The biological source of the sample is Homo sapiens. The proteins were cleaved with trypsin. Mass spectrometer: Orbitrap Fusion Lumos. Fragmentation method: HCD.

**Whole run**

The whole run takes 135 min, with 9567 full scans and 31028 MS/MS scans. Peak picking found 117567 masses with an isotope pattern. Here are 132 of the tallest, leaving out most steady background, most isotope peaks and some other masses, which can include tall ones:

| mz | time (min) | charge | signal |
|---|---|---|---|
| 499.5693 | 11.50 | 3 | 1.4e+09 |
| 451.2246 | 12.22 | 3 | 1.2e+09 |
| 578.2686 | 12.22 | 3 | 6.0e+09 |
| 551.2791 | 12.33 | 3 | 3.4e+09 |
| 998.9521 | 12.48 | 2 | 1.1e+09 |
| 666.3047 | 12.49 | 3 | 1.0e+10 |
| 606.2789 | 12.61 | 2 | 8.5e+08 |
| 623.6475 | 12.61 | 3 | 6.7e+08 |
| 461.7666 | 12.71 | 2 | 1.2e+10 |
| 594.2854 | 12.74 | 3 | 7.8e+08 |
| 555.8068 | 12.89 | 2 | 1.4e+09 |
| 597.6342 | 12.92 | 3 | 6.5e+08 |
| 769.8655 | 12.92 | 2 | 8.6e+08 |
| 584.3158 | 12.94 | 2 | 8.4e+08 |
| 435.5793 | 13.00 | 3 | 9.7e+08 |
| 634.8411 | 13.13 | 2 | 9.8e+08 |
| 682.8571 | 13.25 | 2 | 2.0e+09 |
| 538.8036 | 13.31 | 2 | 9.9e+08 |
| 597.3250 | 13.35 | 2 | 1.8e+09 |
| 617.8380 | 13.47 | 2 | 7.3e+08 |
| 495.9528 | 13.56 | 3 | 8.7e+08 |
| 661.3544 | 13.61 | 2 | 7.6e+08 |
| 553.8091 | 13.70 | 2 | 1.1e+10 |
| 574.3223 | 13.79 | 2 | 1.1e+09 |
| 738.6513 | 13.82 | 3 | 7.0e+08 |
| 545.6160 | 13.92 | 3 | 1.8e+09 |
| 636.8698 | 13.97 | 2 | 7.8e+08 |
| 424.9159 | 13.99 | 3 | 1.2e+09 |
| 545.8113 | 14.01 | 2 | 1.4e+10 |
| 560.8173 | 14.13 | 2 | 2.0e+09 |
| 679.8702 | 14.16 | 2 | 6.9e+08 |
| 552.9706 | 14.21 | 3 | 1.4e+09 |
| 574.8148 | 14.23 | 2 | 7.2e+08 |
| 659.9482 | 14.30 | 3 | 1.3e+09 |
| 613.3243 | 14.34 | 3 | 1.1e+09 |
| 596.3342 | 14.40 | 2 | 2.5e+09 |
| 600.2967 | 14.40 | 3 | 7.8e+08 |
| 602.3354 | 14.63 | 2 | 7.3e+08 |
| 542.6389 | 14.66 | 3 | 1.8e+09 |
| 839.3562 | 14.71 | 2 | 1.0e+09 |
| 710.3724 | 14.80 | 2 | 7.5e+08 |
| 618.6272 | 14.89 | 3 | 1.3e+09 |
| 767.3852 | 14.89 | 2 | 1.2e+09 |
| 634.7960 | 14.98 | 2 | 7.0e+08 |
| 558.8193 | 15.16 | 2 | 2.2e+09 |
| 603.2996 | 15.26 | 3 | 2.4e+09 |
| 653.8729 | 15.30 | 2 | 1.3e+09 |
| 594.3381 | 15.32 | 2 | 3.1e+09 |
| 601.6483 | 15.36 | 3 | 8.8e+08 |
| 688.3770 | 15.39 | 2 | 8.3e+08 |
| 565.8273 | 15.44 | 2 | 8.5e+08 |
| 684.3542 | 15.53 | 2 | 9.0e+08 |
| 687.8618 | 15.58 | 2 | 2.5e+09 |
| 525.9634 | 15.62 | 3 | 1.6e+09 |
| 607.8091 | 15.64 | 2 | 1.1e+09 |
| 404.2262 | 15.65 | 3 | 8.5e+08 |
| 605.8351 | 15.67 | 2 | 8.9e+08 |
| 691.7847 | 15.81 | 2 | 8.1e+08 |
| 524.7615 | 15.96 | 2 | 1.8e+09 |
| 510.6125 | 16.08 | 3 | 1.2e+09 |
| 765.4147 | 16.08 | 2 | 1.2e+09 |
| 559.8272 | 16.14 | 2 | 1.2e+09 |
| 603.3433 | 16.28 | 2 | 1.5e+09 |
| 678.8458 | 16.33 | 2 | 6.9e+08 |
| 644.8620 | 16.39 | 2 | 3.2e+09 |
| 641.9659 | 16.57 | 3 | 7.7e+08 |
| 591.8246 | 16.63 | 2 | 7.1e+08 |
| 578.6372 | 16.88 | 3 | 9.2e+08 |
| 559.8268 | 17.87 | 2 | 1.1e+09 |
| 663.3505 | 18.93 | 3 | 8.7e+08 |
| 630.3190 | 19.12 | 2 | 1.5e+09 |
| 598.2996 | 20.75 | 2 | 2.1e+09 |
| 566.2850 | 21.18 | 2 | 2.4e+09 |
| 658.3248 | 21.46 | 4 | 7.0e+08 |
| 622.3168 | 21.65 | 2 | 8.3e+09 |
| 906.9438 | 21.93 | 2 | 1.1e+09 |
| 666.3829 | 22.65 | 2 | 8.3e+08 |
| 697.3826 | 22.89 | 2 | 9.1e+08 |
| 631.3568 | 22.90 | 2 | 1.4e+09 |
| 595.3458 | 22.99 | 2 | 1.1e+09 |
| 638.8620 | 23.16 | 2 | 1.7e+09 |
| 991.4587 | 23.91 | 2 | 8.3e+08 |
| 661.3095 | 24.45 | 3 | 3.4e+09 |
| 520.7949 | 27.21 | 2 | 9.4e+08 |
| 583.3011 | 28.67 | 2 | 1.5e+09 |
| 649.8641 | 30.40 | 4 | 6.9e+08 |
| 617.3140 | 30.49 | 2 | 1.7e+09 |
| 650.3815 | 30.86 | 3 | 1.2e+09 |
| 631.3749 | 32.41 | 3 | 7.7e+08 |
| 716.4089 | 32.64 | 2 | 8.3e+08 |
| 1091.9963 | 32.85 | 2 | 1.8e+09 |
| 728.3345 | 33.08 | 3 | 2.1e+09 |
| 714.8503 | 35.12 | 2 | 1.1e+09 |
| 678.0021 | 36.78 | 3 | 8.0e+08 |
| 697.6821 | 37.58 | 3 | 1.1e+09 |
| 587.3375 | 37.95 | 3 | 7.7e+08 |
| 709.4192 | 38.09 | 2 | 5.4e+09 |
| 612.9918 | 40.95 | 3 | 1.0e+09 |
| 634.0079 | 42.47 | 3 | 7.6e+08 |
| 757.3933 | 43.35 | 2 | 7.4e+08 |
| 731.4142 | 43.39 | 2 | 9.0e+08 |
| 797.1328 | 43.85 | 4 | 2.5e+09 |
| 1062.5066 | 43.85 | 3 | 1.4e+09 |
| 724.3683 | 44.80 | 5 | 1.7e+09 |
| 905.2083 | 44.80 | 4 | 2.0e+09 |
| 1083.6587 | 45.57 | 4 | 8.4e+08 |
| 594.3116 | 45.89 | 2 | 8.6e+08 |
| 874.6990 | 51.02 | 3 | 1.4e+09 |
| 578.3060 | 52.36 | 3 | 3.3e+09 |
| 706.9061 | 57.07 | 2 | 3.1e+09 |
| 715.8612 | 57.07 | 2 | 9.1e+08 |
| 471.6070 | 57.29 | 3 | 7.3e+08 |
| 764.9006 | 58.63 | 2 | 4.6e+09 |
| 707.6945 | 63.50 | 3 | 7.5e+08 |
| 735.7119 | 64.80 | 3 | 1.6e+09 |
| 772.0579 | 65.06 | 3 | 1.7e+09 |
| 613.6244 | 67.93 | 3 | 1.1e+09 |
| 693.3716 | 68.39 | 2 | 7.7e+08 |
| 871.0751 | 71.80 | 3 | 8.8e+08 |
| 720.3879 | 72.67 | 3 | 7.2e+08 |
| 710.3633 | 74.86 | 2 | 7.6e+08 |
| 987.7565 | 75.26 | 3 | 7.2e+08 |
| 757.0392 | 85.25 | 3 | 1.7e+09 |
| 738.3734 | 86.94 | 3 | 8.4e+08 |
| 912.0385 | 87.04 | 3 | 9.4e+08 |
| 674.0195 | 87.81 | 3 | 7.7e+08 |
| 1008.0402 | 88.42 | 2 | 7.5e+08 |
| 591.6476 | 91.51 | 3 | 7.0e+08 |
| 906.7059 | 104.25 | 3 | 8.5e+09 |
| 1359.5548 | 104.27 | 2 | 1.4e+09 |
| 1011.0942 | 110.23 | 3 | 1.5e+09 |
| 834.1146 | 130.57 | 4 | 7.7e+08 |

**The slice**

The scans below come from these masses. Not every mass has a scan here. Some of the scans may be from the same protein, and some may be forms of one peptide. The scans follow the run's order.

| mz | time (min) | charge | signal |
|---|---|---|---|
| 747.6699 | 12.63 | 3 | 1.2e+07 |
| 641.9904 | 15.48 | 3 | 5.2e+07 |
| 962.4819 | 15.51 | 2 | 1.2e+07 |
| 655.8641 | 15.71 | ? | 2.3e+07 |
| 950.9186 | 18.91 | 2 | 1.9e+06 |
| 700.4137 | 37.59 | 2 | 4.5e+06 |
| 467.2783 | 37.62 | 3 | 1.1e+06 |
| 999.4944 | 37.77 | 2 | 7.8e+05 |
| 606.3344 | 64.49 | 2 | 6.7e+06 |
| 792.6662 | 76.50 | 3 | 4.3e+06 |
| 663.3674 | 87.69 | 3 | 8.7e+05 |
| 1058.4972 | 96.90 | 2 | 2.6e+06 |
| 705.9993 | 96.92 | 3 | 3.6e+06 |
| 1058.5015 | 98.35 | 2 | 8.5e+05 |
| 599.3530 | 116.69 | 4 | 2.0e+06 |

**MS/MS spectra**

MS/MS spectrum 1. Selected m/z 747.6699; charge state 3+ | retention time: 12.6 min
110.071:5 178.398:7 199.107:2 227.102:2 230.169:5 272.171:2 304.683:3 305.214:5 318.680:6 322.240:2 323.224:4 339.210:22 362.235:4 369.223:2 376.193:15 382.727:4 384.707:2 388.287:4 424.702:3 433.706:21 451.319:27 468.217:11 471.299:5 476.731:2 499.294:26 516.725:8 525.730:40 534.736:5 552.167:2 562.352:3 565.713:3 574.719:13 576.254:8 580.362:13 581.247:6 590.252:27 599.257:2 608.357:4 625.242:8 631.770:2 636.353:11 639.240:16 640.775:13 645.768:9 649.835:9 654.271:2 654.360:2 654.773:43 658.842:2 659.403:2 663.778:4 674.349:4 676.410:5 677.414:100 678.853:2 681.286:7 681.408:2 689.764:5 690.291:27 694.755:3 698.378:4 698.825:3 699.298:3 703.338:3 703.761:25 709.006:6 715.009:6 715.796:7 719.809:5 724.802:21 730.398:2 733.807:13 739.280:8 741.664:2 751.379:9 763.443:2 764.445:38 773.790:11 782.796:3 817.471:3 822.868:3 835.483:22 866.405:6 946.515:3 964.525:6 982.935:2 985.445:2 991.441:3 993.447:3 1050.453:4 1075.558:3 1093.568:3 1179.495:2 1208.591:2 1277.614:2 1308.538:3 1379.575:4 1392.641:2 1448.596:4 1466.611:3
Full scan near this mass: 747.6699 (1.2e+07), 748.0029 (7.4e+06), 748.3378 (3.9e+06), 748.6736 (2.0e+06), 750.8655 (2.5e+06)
Assignment: (+304.21)-GHHDDS(+79.97)DEEASPEK(+304.21)
Chance of being right: 99%
Assigned peaks:
m/z 110.071: imm. H
m/z 199.107: internal-PE-CO
m/z 227.102: internal-PE
m/z 305.214: tag ion
m/z 318.680: b3++
m/z 339.210: y3++
m/z 362.235: b1
m/z 376.193: b4++
m/z 382.727: y4++
m/z 424.702: b5-H2O++
m/z 433.706: b5++
m/z 451.319: y1
m/z 468.217: b6-H3PO4++
m/z 471.299: a2
m/z 499.294: b2
m/z 525.730: b7-H3PO4++
m/z 562.352: y2-H2O
m/z 565.713: b7-H2O++
m/z 574.719: b7++
m/z 580.362: y2
m/z 590.252: b8-H3PO4++
m/z 608.357: a3
m/z 636.353: b3
m/z 639.240: b8++
m/z 654.773: b9-H3PO4++
m/z 659.403: y3-H2O
m/z 677.414: y3
m/z 690.291: b10-H3PO4++
m/z 694.755: b9-H2O++
m/z 703.761: b9++
m/z 715.009: precursor-H3PO4+++
m/z 733.807: b11-H3PO4++
m/z 739.280: b10++
m/z 741.664: precursor-H2O+++
m/z 751.379: b4
m/z 764.445: y4
m/z 773.790: b11-H2O++
m/z 782.796: b11++
m/z 817.471: y5-H2O
m/z 822.868: y12-H3PO4++
m/z 835.483: y5
m/z 866.405: b5
m/z 946.515: y6-H2O
m/z 964.525: y6
m/z 1050.453: b7-H3PO4
m/z 1075.558: y7-H2O
m/z 1093.568: y7
m/z 1179.495: b8-H3PO4
m/z 1208.591: y8
m/z 1277.614: y9-H3PO4
m/z 1308.538: b9-H3PO4
m/z 1379.575: b10-H3PO4
m/z 1392.641: y10-H3PO4
m/z 1466.611: b11-H3PO4

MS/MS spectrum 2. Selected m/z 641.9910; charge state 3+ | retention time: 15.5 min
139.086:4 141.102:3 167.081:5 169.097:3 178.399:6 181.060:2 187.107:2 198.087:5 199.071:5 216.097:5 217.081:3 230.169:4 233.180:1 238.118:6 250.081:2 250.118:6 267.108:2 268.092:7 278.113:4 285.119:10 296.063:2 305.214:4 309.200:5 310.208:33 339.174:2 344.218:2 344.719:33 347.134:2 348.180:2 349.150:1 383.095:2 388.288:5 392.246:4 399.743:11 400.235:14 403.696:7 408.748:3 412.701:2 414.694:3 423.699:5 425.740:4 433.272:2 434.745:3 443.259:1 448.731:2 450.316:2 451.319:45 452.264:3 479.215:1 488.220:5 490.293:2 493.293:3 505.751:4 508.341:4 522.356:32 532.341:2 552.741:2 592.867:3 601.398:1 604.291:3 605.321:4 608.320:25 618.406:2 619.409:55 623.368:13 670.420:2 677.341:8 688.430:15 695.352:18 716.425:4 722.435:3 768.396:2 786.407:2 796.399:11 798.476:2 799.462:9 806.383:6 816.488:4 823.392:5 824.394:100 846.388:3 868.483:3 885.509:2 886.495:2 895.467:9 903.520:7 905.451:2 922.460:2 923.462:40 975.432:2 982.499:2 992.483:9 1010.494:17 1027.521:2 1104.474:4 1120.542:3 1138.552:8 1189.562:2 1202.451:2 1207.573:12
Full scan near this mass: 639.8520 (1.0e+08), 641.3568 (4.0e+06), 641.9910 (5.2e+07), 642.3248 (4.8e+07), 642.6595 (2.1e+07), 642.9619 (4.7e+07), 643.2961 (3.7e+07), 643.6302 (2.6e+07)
Assignment: (+304.21)-STDSEVSQS(+79.97)PAK(+304.21)
Chance of being right: 99%
Assigned peaks:
m/z 141.102: internal-PA-CO
m/z 169.097: internal-PA
m/z 187.107: internal-VS
m/z 198.087: internal-SQ-H2O
m/z 199.071: internal-TD-H2O
m/z 216.097: internal-SQ
m/z 217.081: internal-TD
m/z 296.063: internal-QS(+79.97)
m/z 305.214: tag ion
m/z 310.208: y3++
m/z 344.719: y4-H3PO4++
m/z 383.095: internal-SQS(+79.97)
m/z 392.246: b1
m/z 408.748: y5-H3PO4++
m/z 448.731: y5-H2O++
m/z 451.319: y1
m/z 452.264: y6-H3PO4++
m/z 493.293: b2
m/z 522.356: y2
m/z 601.398: y3-H2O
m/z 608.320: b3
m/z 619.409: y3
m/z 677.341: b4-H2O
m/z 688.430: y4-H3PO4
m/z 695.352: b4
m/z 768.396: y4-H2O
m/z 786.407: y4
m/z 796.399: a5
m/z 806.383: b5-H2O
m/z 816.488: y5-H3PO4
m/z 824.394: b5
m/z 895.467: a6
m/z 903.520: y6-H3PO4
m/z 905.451: b6-H2O
m/z 923.462: b6
m/z 982.499: a7
m/z 992.483: b7-H2O
m/z 1010.494: b7
m/z 1120.542: b8-H2O
m/z 1138.552: b8
m/z 1207.573: b9-H3PO4

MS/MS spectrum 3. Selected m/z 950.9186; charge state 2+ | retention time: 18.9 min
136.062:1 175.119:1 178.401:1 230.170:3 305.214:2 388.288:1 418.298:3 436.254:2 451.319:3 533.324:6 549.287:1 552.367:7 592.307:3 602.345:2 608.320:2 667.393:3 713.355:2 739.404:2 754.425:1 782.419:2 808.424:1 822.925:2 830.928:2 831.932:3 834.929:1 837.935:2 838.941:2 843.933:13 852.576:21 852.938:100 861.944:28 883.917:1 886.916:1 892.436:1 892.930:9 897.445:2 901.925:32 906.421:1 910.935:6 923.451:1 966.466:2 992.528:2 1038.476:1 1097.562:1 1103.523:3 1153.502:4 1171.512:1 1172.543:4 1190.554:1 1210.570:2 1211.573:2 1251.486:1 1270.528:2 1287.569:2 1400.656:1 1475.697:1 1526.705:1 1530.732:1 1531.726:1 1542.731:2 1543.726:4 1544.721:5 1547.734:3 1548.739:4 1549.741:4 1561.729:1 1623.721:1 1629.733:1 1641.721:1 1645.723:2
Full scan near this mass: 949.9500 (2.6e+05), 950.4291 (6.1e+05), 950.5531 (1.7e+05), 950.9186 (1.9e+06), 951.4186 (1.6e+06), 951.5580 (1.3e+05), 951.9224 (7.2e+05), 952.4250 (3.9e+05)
Assignment: (+304.21)-LDS(+79.97)HS(+79.97)DDDTK(+304.21)
Chance of being right: 99%
Assigned peaks:
m/z 305.214: tag ion
m/z 418.298: b1
m/z 451.319: y1
m/z 533.324: b2
m/z 552.367: y2
m/z 602.345: b3-H3PO4
m/z 667.393: y3
m/z 739.404: b4-H3PO4
m/z 782.419: y4
m/z 897.445: y5
m/z 901.925: precursor-H3PO4++
m/z 966.466: y6-H3PO4
m/z 1103.523: y7-H3PO4
m/z 1251.486: b8-H3PO4
m/z 1270.528: y8-H3PO4

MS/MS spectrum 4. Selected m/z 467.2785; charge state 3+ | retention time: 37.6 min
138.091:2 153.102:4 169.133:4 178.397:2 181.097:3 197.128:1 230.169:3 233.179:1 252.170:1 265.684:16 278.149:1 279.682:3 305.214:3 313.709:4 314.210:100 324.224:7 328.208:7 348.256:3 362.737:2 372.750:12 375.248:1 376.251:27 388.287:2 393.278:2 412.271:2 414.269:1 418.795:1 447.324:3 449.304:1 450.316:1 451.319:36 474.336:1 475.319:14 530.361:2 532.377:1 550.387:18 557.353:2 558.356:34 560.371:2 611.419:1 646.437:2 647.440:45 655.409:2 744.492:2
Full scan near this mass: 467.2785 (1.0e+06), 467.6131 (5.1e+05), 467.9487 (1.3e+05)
Assignment: (+304.21)-AVT(+79.97)PPVK(+304.21)
Chance of being right: 99%
Assigned peaks:
m/z 169.133: internal-PV-CO
m/z 197.128: internal-PV
m/z 305.214: tag ion
m/z 324.224: y3++
m/z 348.256: a1
m/z 372.750: y4++
m/z 376.251: b1
m/z 414.269: y5-H3PO4++
m/z 447.324: a2
m/z 451.319: y1
m/z 475.319: b2
m/z 532.377: y2-H2O
m/z 550.387: y2
m/z 558.356: b3-H3PO4
m/z 647.440: y3
m/z 655.409: b4-H3PO4
m/z 744.492: y4

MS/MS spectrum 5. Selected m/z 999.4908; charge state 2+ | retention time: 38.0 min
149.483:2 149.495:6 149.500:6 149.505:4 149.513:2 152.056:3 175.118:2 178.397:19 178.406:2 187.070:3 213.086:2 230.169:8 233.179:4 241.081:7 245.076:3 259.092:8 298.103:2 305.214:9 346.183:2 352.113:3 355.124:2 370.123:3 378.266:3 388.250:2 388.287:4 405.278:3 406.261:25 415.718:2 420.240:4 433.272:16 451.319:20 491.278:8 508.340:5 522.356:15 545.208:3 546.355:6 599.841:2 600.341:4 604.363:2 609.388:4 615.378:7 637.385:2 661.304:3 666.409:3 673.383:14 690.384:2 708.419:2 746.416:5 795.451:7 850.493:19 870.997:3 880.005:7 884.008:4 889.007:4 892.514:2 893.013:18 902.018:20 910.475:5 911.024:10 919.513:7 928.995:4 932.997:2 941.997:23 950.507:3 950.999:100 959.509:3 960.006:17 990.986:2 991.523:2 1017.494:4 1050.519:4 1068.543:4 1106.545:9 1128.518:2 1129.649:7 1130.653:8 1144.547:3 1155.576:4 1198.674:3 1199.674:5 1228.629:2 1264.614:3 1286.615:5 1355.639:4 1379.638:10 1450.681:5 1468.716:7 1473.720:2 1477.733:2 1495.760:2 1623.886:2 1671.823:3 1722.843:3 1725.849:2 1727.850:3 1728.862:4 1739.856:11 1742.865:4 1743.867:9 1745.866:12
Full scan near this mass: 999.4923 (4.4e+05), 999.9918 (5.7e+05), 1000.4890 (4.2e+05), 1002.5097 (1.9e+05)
Assignment: (+304.21)-TPTS(+79.97)PLS(+79.97)PSSQK(+304.21)
Chance of being right: 90%
Assigned peaks:
m/z 305.214: tag ion
m/z 378.266: a1
m/z 406.261: b1
m/z 451.319: y1
m/z 604.363: b3
m/z 666.409: y3
m/z 673.383: b4-H3PO4
m/z 850.493: y5
m/z 919.513: y6-H3PO4
m/z 950.507: precursor-H3PO4++
m/z 990.986: precursor-NH3++
m/z 1017.494: y6
m/z 1050.519: b7-H3PO4
m/z 1129.649: y8-H3PO4
m/z 1130.653: y8-H3PO4 isotope

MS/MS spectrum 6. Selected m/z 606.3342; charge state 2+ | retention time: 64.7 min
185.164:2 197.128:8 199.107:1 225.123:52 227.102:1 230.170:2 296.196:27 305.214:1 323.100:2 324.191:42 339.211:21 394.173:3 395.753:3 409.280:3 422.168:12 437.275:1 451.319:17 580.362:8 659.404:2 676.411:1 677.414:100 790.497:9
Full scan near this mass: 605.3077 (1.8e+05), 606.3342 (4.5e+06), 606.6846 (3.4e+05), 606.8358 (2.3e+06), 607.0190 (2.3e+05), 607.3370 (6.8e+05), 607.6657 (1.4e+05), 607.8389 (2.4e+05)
Assignment: (+42.01)-S(+79.97)LVIPEK(+304.21)
Chance of being right: 99%
Assigned peaks:
m/z 199.107: internal-PE-CO
m/z 225.123: b2-H3PO4
m/z 227.102: internal-PE
m/z 305.214: tag ion
m/z 323.100: b2
m/z 324.191: b3-H3PO4
m/z 394.173: a3
m/z 395.753: y4++
m/z 422.168: b3
m/z 437.275: b4-H3PO4
m/z 451.319: y1
m/z 580.362: y2
m/z 659.404: y3-H2O
m/z 677.414: y3
m/z 790.497: y4

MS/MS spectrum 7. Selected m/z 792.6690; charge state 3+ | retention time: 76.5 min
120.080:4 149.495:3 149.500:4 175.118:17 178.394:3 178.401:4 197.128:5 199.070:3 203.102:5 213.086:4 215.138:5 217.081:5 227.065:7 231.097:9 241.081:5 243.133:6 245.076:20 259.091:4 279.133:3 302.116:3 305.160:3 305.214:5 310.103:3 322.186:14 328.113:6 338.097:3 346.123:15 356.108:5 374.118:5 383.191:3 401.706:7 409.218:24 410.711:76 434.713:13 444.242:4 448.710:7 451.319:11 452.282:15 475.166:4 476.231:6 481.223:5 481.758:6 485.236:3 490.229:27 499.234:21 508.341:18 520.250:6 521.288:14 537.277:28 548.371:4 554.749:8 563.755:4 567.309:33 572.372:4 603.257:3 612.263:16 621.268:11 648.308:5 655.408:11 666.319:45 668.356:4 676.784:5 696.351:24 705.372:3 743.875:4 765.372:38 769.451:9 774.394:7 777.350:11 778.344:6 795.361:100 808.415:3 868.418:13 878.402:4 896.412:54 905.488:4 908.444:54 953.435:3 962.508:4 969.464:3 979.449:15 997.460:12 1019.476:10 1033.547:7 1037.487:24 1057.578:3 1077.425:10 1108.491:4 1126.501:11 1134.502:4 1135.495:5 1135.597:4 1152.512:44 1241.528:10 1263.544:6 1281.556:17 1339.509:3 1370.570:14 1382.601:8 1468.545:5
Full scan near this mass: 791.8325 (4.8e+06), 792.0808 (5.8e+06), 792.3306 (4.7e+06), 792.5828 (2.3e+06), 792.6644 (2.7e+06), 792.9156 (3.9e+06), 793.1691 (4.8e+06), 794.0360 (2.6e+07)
Assignment: (+304.21)-FDES(+79.97)MTEDEIEEQSFR
Chance of being right: 99%
Assigned peaks:
m/z 120.080: imm. F
m/z 175.118: y1
m/z 203.102: internal-TE-CO
m/z 213.086: internal-TE-H2O
m/z 215.138: internal-EI-CO
m/z 217.081: internal-DE-CO
m/z 227.065: internal-DE-H2O
m/z 231.097: internal-TE
m/z 241.081: internal-EE-H2O
m/z 243.133: internal-EI
m/z 245.076: internal-DE
m/z 259.091: internal-EE
m/z 305.160: y2-NH3
m/z 305.214: tag ion
m/z 322.186: y2
m/z 328.113: internal-TED-H2O
m/z 346.123: internal-TED
m/z 356.108: internal-EDE-H2O
m/z 374.118: internal-EDE
m/z 409.218: y3
m/z 452.282: b1
m/z 475.166: internal-TEDE
m/z 520.250: y4-NH3
m/z 537.277: y4
m/z 567.309: b2
m/z 648.308: y5-H2O
m/z 666.319: y5
m/z 668.356: a3
m/z 696.351: b3
m/z 765.372: b4-H3PO4
m/z 777.350: y6-H2O
m/z 795.361: y6
m/z 896.412: b5-H3PO4
m/z 908.444: y7
m/z 997.460: b6-H3PO4
m/z 1019.476: y8-H2O
m/z 1037.487: y8
m/z 1077.425: b6-H2O
m/z 1126.501: b7-H3PO4
m/z 1134.502: y9-H2O
m/z 1135.495: y9-NH3
m/z 1152.512: y9
m/z 1241.528: b8-H3PO4
m/z 1263.544: y10-H2O
m/z 1281.556: y10
m/z 1339.509: b8
m/z 1370.570: b9-H3PO4
m/z 1382.601: y11
m/z 1468.545: b9

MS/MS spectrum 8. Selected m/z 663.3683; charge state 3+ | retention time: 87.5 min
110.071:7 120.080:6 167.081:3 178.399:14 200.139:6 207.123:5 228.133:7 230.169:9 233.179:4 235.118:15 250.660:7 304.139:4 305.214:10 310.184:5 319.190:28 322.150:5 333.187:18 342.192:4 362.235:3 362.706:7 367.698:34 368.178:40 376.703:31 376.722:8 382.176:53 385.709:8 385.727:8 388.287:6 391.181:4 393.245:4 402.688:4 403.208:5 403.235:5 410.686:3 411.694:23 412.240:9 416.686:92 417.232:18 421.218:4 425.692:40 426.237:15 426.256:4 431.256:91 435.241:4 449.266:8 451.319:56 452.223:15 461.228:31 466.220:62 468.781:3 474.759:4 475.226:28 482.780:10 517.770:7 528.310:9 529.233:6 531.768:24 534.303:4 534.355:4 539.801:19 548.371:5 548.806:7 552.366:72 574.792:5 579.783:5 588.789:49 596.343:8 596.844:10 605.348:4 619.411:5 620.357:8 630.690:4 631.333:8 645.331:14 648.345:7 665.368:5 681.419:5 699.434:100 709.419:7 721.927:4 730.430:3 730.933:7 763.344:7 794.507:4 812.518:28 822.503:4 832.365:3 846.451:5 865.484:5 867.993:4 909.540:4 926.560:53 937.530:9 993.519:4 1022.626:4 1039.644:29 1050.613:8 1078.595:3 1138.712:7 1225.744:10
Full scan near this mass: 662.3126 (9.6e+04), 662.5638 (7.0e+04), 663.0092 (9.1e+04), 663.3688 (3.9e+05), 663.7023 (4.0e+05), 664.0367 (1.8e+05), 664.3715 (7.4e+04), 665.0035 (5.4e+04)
Assignment: (+304.21)-GS(+79.97)PHSVINIFTK(+304.21)
Chance of being right: 99%
Assigned peaks:
m/z 110.071: imm. H
m/z 120.080: imm. F
m/z 200.139: internal-IN-CO
m/z 207.123: internal-PH-CO
m/z 228.133: internal-IN
m/z 235.118: internal-PH
m/z 304.139: internal-PHS-H2O
m/z 305.214: tag ion
m/z 322.150: internal-PHS
m/z 333.187: b4-H3PO4++
m/z 362.235: b1
m/z 376.703: b5-H3PO4++
m/z 382.176: b4++
m/z 416.686: b5-H2O++
m/z 421.218: internal-PHSV
m/z 425.692: b5++
m/z 426.237: b6-H3PO4++
m/z 431.256: b2-H3PO4
m/z 451.319: y1
m/z 466.220: b6-H2O++
m/z 475.226: b6++
m/z 482.780: b7-H3PO4++
m/z 528.310: b3-H3PO4
m/z 529.233: b2
m/z 531.768: b7++
m/z 534.303: internal-PHSVI
m/z 534.355: y2-H2O
m/z 539.801: b8-H3PO4++
m/z 552.366: y2
m/z 579.783: b8-H2O++
m/z 588.789: b8++
m/z 596.343: b9-H3PO4++
m/z 596.844: b9-H3PO4++ isotope
m/z 645.331: b9++
m/z 648.345: internal-PHSVIN
m/z 665.368: b4-H3PO4
m/z 681.419: y3-H2O
m/z 699.434: y3
m/z 730.430: y10++
m/z 763.344: b4
m/z 794.507: y4-H2O
m/z 812.518: y4
m/z 832.365: b5-H2O
m/z 909.540: y5-NH3
m/z 926.560: y5
m/z 1022.626: y6-NH3
m/z 1039.644: y6
m/z 1078.595: b8-H3PO4
m/z 1138.712: y7
m/z 1225.744: y8

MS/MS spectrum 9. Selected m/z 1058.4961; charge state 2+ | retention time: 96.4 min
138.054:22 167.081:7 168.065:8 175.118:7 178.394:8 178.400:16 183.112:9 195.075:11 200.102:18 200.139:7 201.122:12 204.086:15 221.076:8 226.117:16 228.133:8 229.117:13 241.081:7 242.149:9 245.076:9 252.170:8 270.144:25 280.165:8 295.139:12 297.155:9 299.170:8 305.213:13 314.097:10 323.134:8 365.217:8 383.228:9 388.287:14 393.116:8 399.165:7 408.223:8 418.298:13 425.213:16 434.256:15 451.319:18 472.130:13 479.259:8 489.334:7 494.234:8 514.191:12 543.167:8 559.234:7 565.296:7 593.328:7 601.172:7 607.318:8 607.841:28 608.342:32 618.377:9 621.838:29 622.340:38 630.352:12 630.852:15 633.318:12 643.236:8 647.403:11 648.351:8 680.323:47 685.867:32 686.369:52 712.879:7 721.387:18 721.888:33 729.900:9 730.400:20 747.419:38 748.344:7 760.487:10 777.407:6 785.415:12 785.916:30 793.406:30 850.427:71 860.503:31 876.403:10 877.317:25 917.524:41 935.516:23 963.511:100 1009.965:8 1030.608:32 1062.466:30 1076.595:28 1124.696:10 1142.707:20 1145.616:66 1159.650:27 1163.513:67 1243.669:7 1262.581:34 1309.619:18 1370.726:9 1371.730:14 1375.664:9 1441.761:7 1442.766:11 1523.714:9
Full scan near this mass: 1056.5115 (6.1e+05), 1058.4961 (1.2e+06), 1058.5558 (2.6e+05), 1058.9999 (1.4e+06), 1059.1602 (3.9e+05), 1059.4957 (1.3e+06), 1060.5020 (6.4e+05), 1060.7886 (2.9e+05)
Assignment: (+304.21)-EMDLGLLS(+79.97)PQAQVEDS
Chance of being right: 99%
Assigned peaks:
m/z 221.076: y2
m/z 297.155: internal-PQA
m/z 299.170: internal-AQV
m/z 305.213: tag ion
m/z 393.116: internal-S(+79.97)PQ
m/z 425.213: internal-PQAQ
m/z 434.256: b1
m/z 559.234: y5-H2O
m/z 565.296: b2
m/z 680.323: b3
m/z 793.406: b4
m/z 850.427: b5
m/z 935.516: a6
m/z 963.511: b6
m/z 1076.595: b7
m/z 1145.616: b8-H3PO4
m/z 1370.726: b10-H3PO4
m/z 1371.730: b10-H3PO4 isotope
m/z 1441.761: b11-H3PO4
m/z 1442.766: b11-H3PO4 isotope

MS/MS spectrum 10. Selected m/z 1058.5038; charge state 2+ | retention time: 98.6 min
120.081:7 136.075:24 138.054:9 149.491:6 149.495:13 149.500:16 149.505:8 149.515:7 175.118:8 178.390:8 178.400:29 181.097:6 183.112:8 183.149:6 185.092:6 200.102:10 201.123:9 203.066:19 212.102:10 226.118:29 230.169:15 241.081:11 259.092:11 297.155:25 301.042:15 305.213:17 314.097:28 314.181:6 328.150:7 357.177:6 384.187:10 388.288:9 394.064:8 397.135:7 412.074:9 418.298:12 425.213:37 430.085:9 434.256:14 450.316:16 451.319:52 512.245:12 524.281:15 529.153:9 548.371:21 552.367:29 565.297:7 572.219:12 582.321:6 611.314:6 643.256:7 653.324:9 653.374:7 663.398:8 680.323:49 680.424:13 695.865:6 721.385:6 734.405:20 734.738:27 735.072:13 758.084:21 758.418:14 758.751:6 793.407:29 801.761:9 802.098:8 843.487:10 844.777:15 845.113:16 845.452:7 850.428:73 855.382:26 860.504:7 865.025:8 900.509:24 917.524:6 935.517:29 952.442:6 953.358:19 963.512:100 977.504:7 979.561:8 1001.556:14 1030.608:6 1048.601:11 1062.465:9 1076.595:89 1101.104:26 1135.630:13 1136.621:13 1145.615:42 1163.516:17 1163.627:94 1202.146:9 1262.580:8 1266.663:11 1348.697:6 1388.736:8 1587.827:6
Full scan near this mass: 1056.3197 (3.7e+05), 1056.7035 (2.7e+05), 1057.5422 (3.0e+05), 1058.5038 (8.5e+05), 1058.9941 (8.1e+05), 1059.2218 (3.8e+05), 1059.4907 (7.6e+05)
The same precursor as scan 9, but 2 min later. A modification may sit on another residue here, which would move the fragments between the two sites. The peaks in common include scan 9's b1, b2, b3, b4, b5, b6 and b7.
Assignment: (+304.21)-EMDLGLLSPQAQVEDS(+79.97)
Chance of being right: 90%
Assigned peaks:
m/z 203.066: y2-H3PO4
m/z 297.155: internal-PQA
m/z 301.042: y2
m/z 305.213: tag ion
m/z 357.177: internal-QVE
m/z 384.187: internal-SPQA
m/z 412.074: y3-H2O
m/z 425.213: internal-PQAQ
m/z 430.085: y3
m/z 434.256: b1
m/z 524.281: internal-PQAQV
m/z 529.153: y4
m/z 565.297: b2
m/z 653.324: internal-PQAQVE
m/z 680.323: b3
m/z 793.407: b4
m/z 850.428: b5
m/z 855.382: y8-H3PO4
m/z 935.517: a6
m/z 953.358: y8
m/z 963.512: b6
m/z 1048.601: a7
m/z 1076.595: b7
m/z 1135.630: a8
m/z 1145.615: b8-H2O
m/z 1163.627: b8
m/z 1388.736: b10
m/z 1587.827: b12

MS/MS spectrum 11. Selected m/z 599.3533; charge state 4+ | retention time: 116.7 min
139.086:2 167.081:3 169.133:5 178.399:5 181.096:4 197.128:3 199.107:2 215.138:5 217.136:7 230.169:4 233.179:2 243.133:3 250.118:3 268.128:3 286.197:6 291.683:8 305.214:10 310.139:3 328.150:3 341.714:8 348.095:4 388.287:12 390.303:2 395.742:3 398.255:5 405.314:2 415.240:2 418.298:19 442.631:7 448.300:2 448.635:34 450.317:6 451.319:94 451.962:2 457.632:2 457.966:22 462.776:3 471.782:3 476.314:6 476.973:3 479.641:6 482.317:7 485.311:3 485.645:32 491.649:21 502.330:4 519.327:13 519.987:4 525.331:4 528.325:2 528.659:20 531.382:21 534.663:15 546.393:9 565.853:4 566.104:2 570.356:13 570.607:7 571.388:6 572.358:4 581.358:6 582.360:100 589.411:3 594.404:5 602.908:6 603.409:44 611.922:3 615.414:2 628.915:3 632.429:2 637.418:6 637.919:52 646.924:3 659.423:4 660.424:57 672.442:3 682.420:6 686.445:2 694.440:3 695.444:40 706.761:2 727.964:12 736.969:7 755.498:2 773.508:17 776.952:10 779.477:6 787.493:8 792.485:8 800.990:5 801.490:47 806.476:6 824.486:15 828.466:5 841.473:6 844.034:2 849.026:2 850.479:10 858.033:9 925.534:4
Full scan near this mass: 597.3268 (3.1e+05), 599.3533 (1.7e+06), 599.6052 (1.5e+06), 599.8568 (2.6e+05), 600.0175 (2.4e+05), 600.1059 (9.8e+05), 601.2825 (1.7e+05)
Assignment: (+304.21)-LLELK(+304.21)S(+79.97)PTELMK(+304.21)
Chance of being right: 99%
Assigned peaks:
m/z 181.096: internal-PT-H2O
m/z 199.107: internal-PT
m/z 215.138: internal-LE-CO
m/z 243.133: internal-LE
m/z 291.683: y2++
m/z 305.214: tag ion
m/z 310.139: internal-PTE-H2O
m/z 328.150: internal-PTE
m/z 390.303: a1
m/z 418.298: b1
m/z 451.319: y1
m/z 531.382: b2
m/z 546.393: internal-LK(+304.21)
m/z 582.360: y2
m/z 594.404: b5-H2O++
m/z 603.409: b5++
m/z 632.429: a3
m/z 637.919: b6-H3PO4++
m/z 660.424: b3
m/z 686.445: b7-H3PO4++
m/z 695.444: y3
m/z 736.969: b8-H3PO4++
m/z 755.498: b4-H2O
m/z 773.508: b4
m/z 776.952: b8-H2O++
m/z 801.490: b9-H3PO4++
m/z 806.476: y4-H2O
m/z 824.486: y4
m/z 841.473: b9-H2O++
m/z 850.479: b9++
m/z 858.033: b10-H3PO4++
m/z 925.534: y5

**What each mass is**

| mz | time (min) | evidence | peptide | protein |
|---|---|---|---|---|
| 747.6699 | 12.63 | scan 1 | (+304.21)-GHHDDS(+79.97)DEEASPEK(+304.21) | CEP350 |
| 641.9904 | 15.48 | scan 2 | (+304.21)-STDSEVSQS(+79.97)PAK(+304.21) | CNOT3 |
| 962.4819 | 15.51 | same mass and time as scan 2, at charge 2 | (+304.21)-STDSEVSQS(+79.97)PAK(+304.21) | CNOT3 |
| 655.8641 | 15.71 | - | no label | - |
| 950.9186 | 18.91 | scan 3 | (+304.21)-LDS(+79.97)HS(+79.97)DDDTK(+304.21) | CEP350 |
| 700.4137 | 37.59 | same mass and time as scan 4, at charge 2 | (+304.21)-AVT(+79.97)PPVK(+304.21) | CEP350 |
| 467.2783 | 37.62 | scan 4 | (+304.21)-AVT(+79.97)PPVK(+304.21) | CEP350 |
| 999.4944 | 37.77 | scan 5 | (+304.21)-TPTS(+79.97)PLS(+79.97)PSSQK(+304.21) | CEP350 |
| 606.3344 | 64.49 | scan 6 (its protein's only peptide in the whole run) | (+42.01)-S(+79.97)LVIPEK(+304.21) | RPS18 (rests on one peptide) |
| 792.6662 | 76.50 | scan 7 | (+304.21)-FDES(+79.97)MTEDEIEEQSFR | CEP350 |
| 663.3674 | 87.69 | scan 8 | (+304.21)-GS(+79.97)PHSVINIFTK(+304.21) | CEP350 |
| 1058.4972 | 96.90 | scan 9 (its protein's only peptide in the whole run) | (+304.21)-EMDLGLLS(+79.97)PQAQVEDS | FLT3 (rests on one peptide) |
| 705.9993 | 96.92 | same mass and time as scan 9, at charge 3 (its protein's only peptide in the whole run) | (+304.21)-EMDLGLLS(+79.97)PQAQVEDS | FLT3 (rests on one peptide) |
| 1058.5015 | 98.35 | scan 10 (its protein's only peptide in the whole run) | (+304.21)-EMDLGLLSPQAQVEDS(+79.97) | FLT3 (rests on one peptide) |
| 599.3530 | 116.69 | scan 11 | (+304.21)-LLELK(+304.21)S(+79.97)PTELMK(+304.21) | CEP350 |

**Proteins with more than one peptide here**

- Scans 1, 3, 4, 5, 7, 8 and 11: 7 peptides of Centrosome-associated protein 350 (CEP350, Q5VT06). These scans cover residues 876-882, 1060-1071, 1253-1264, 1610-1625, 1643-1656, 1803-1812 and 2455-2466 of its 3117 residues.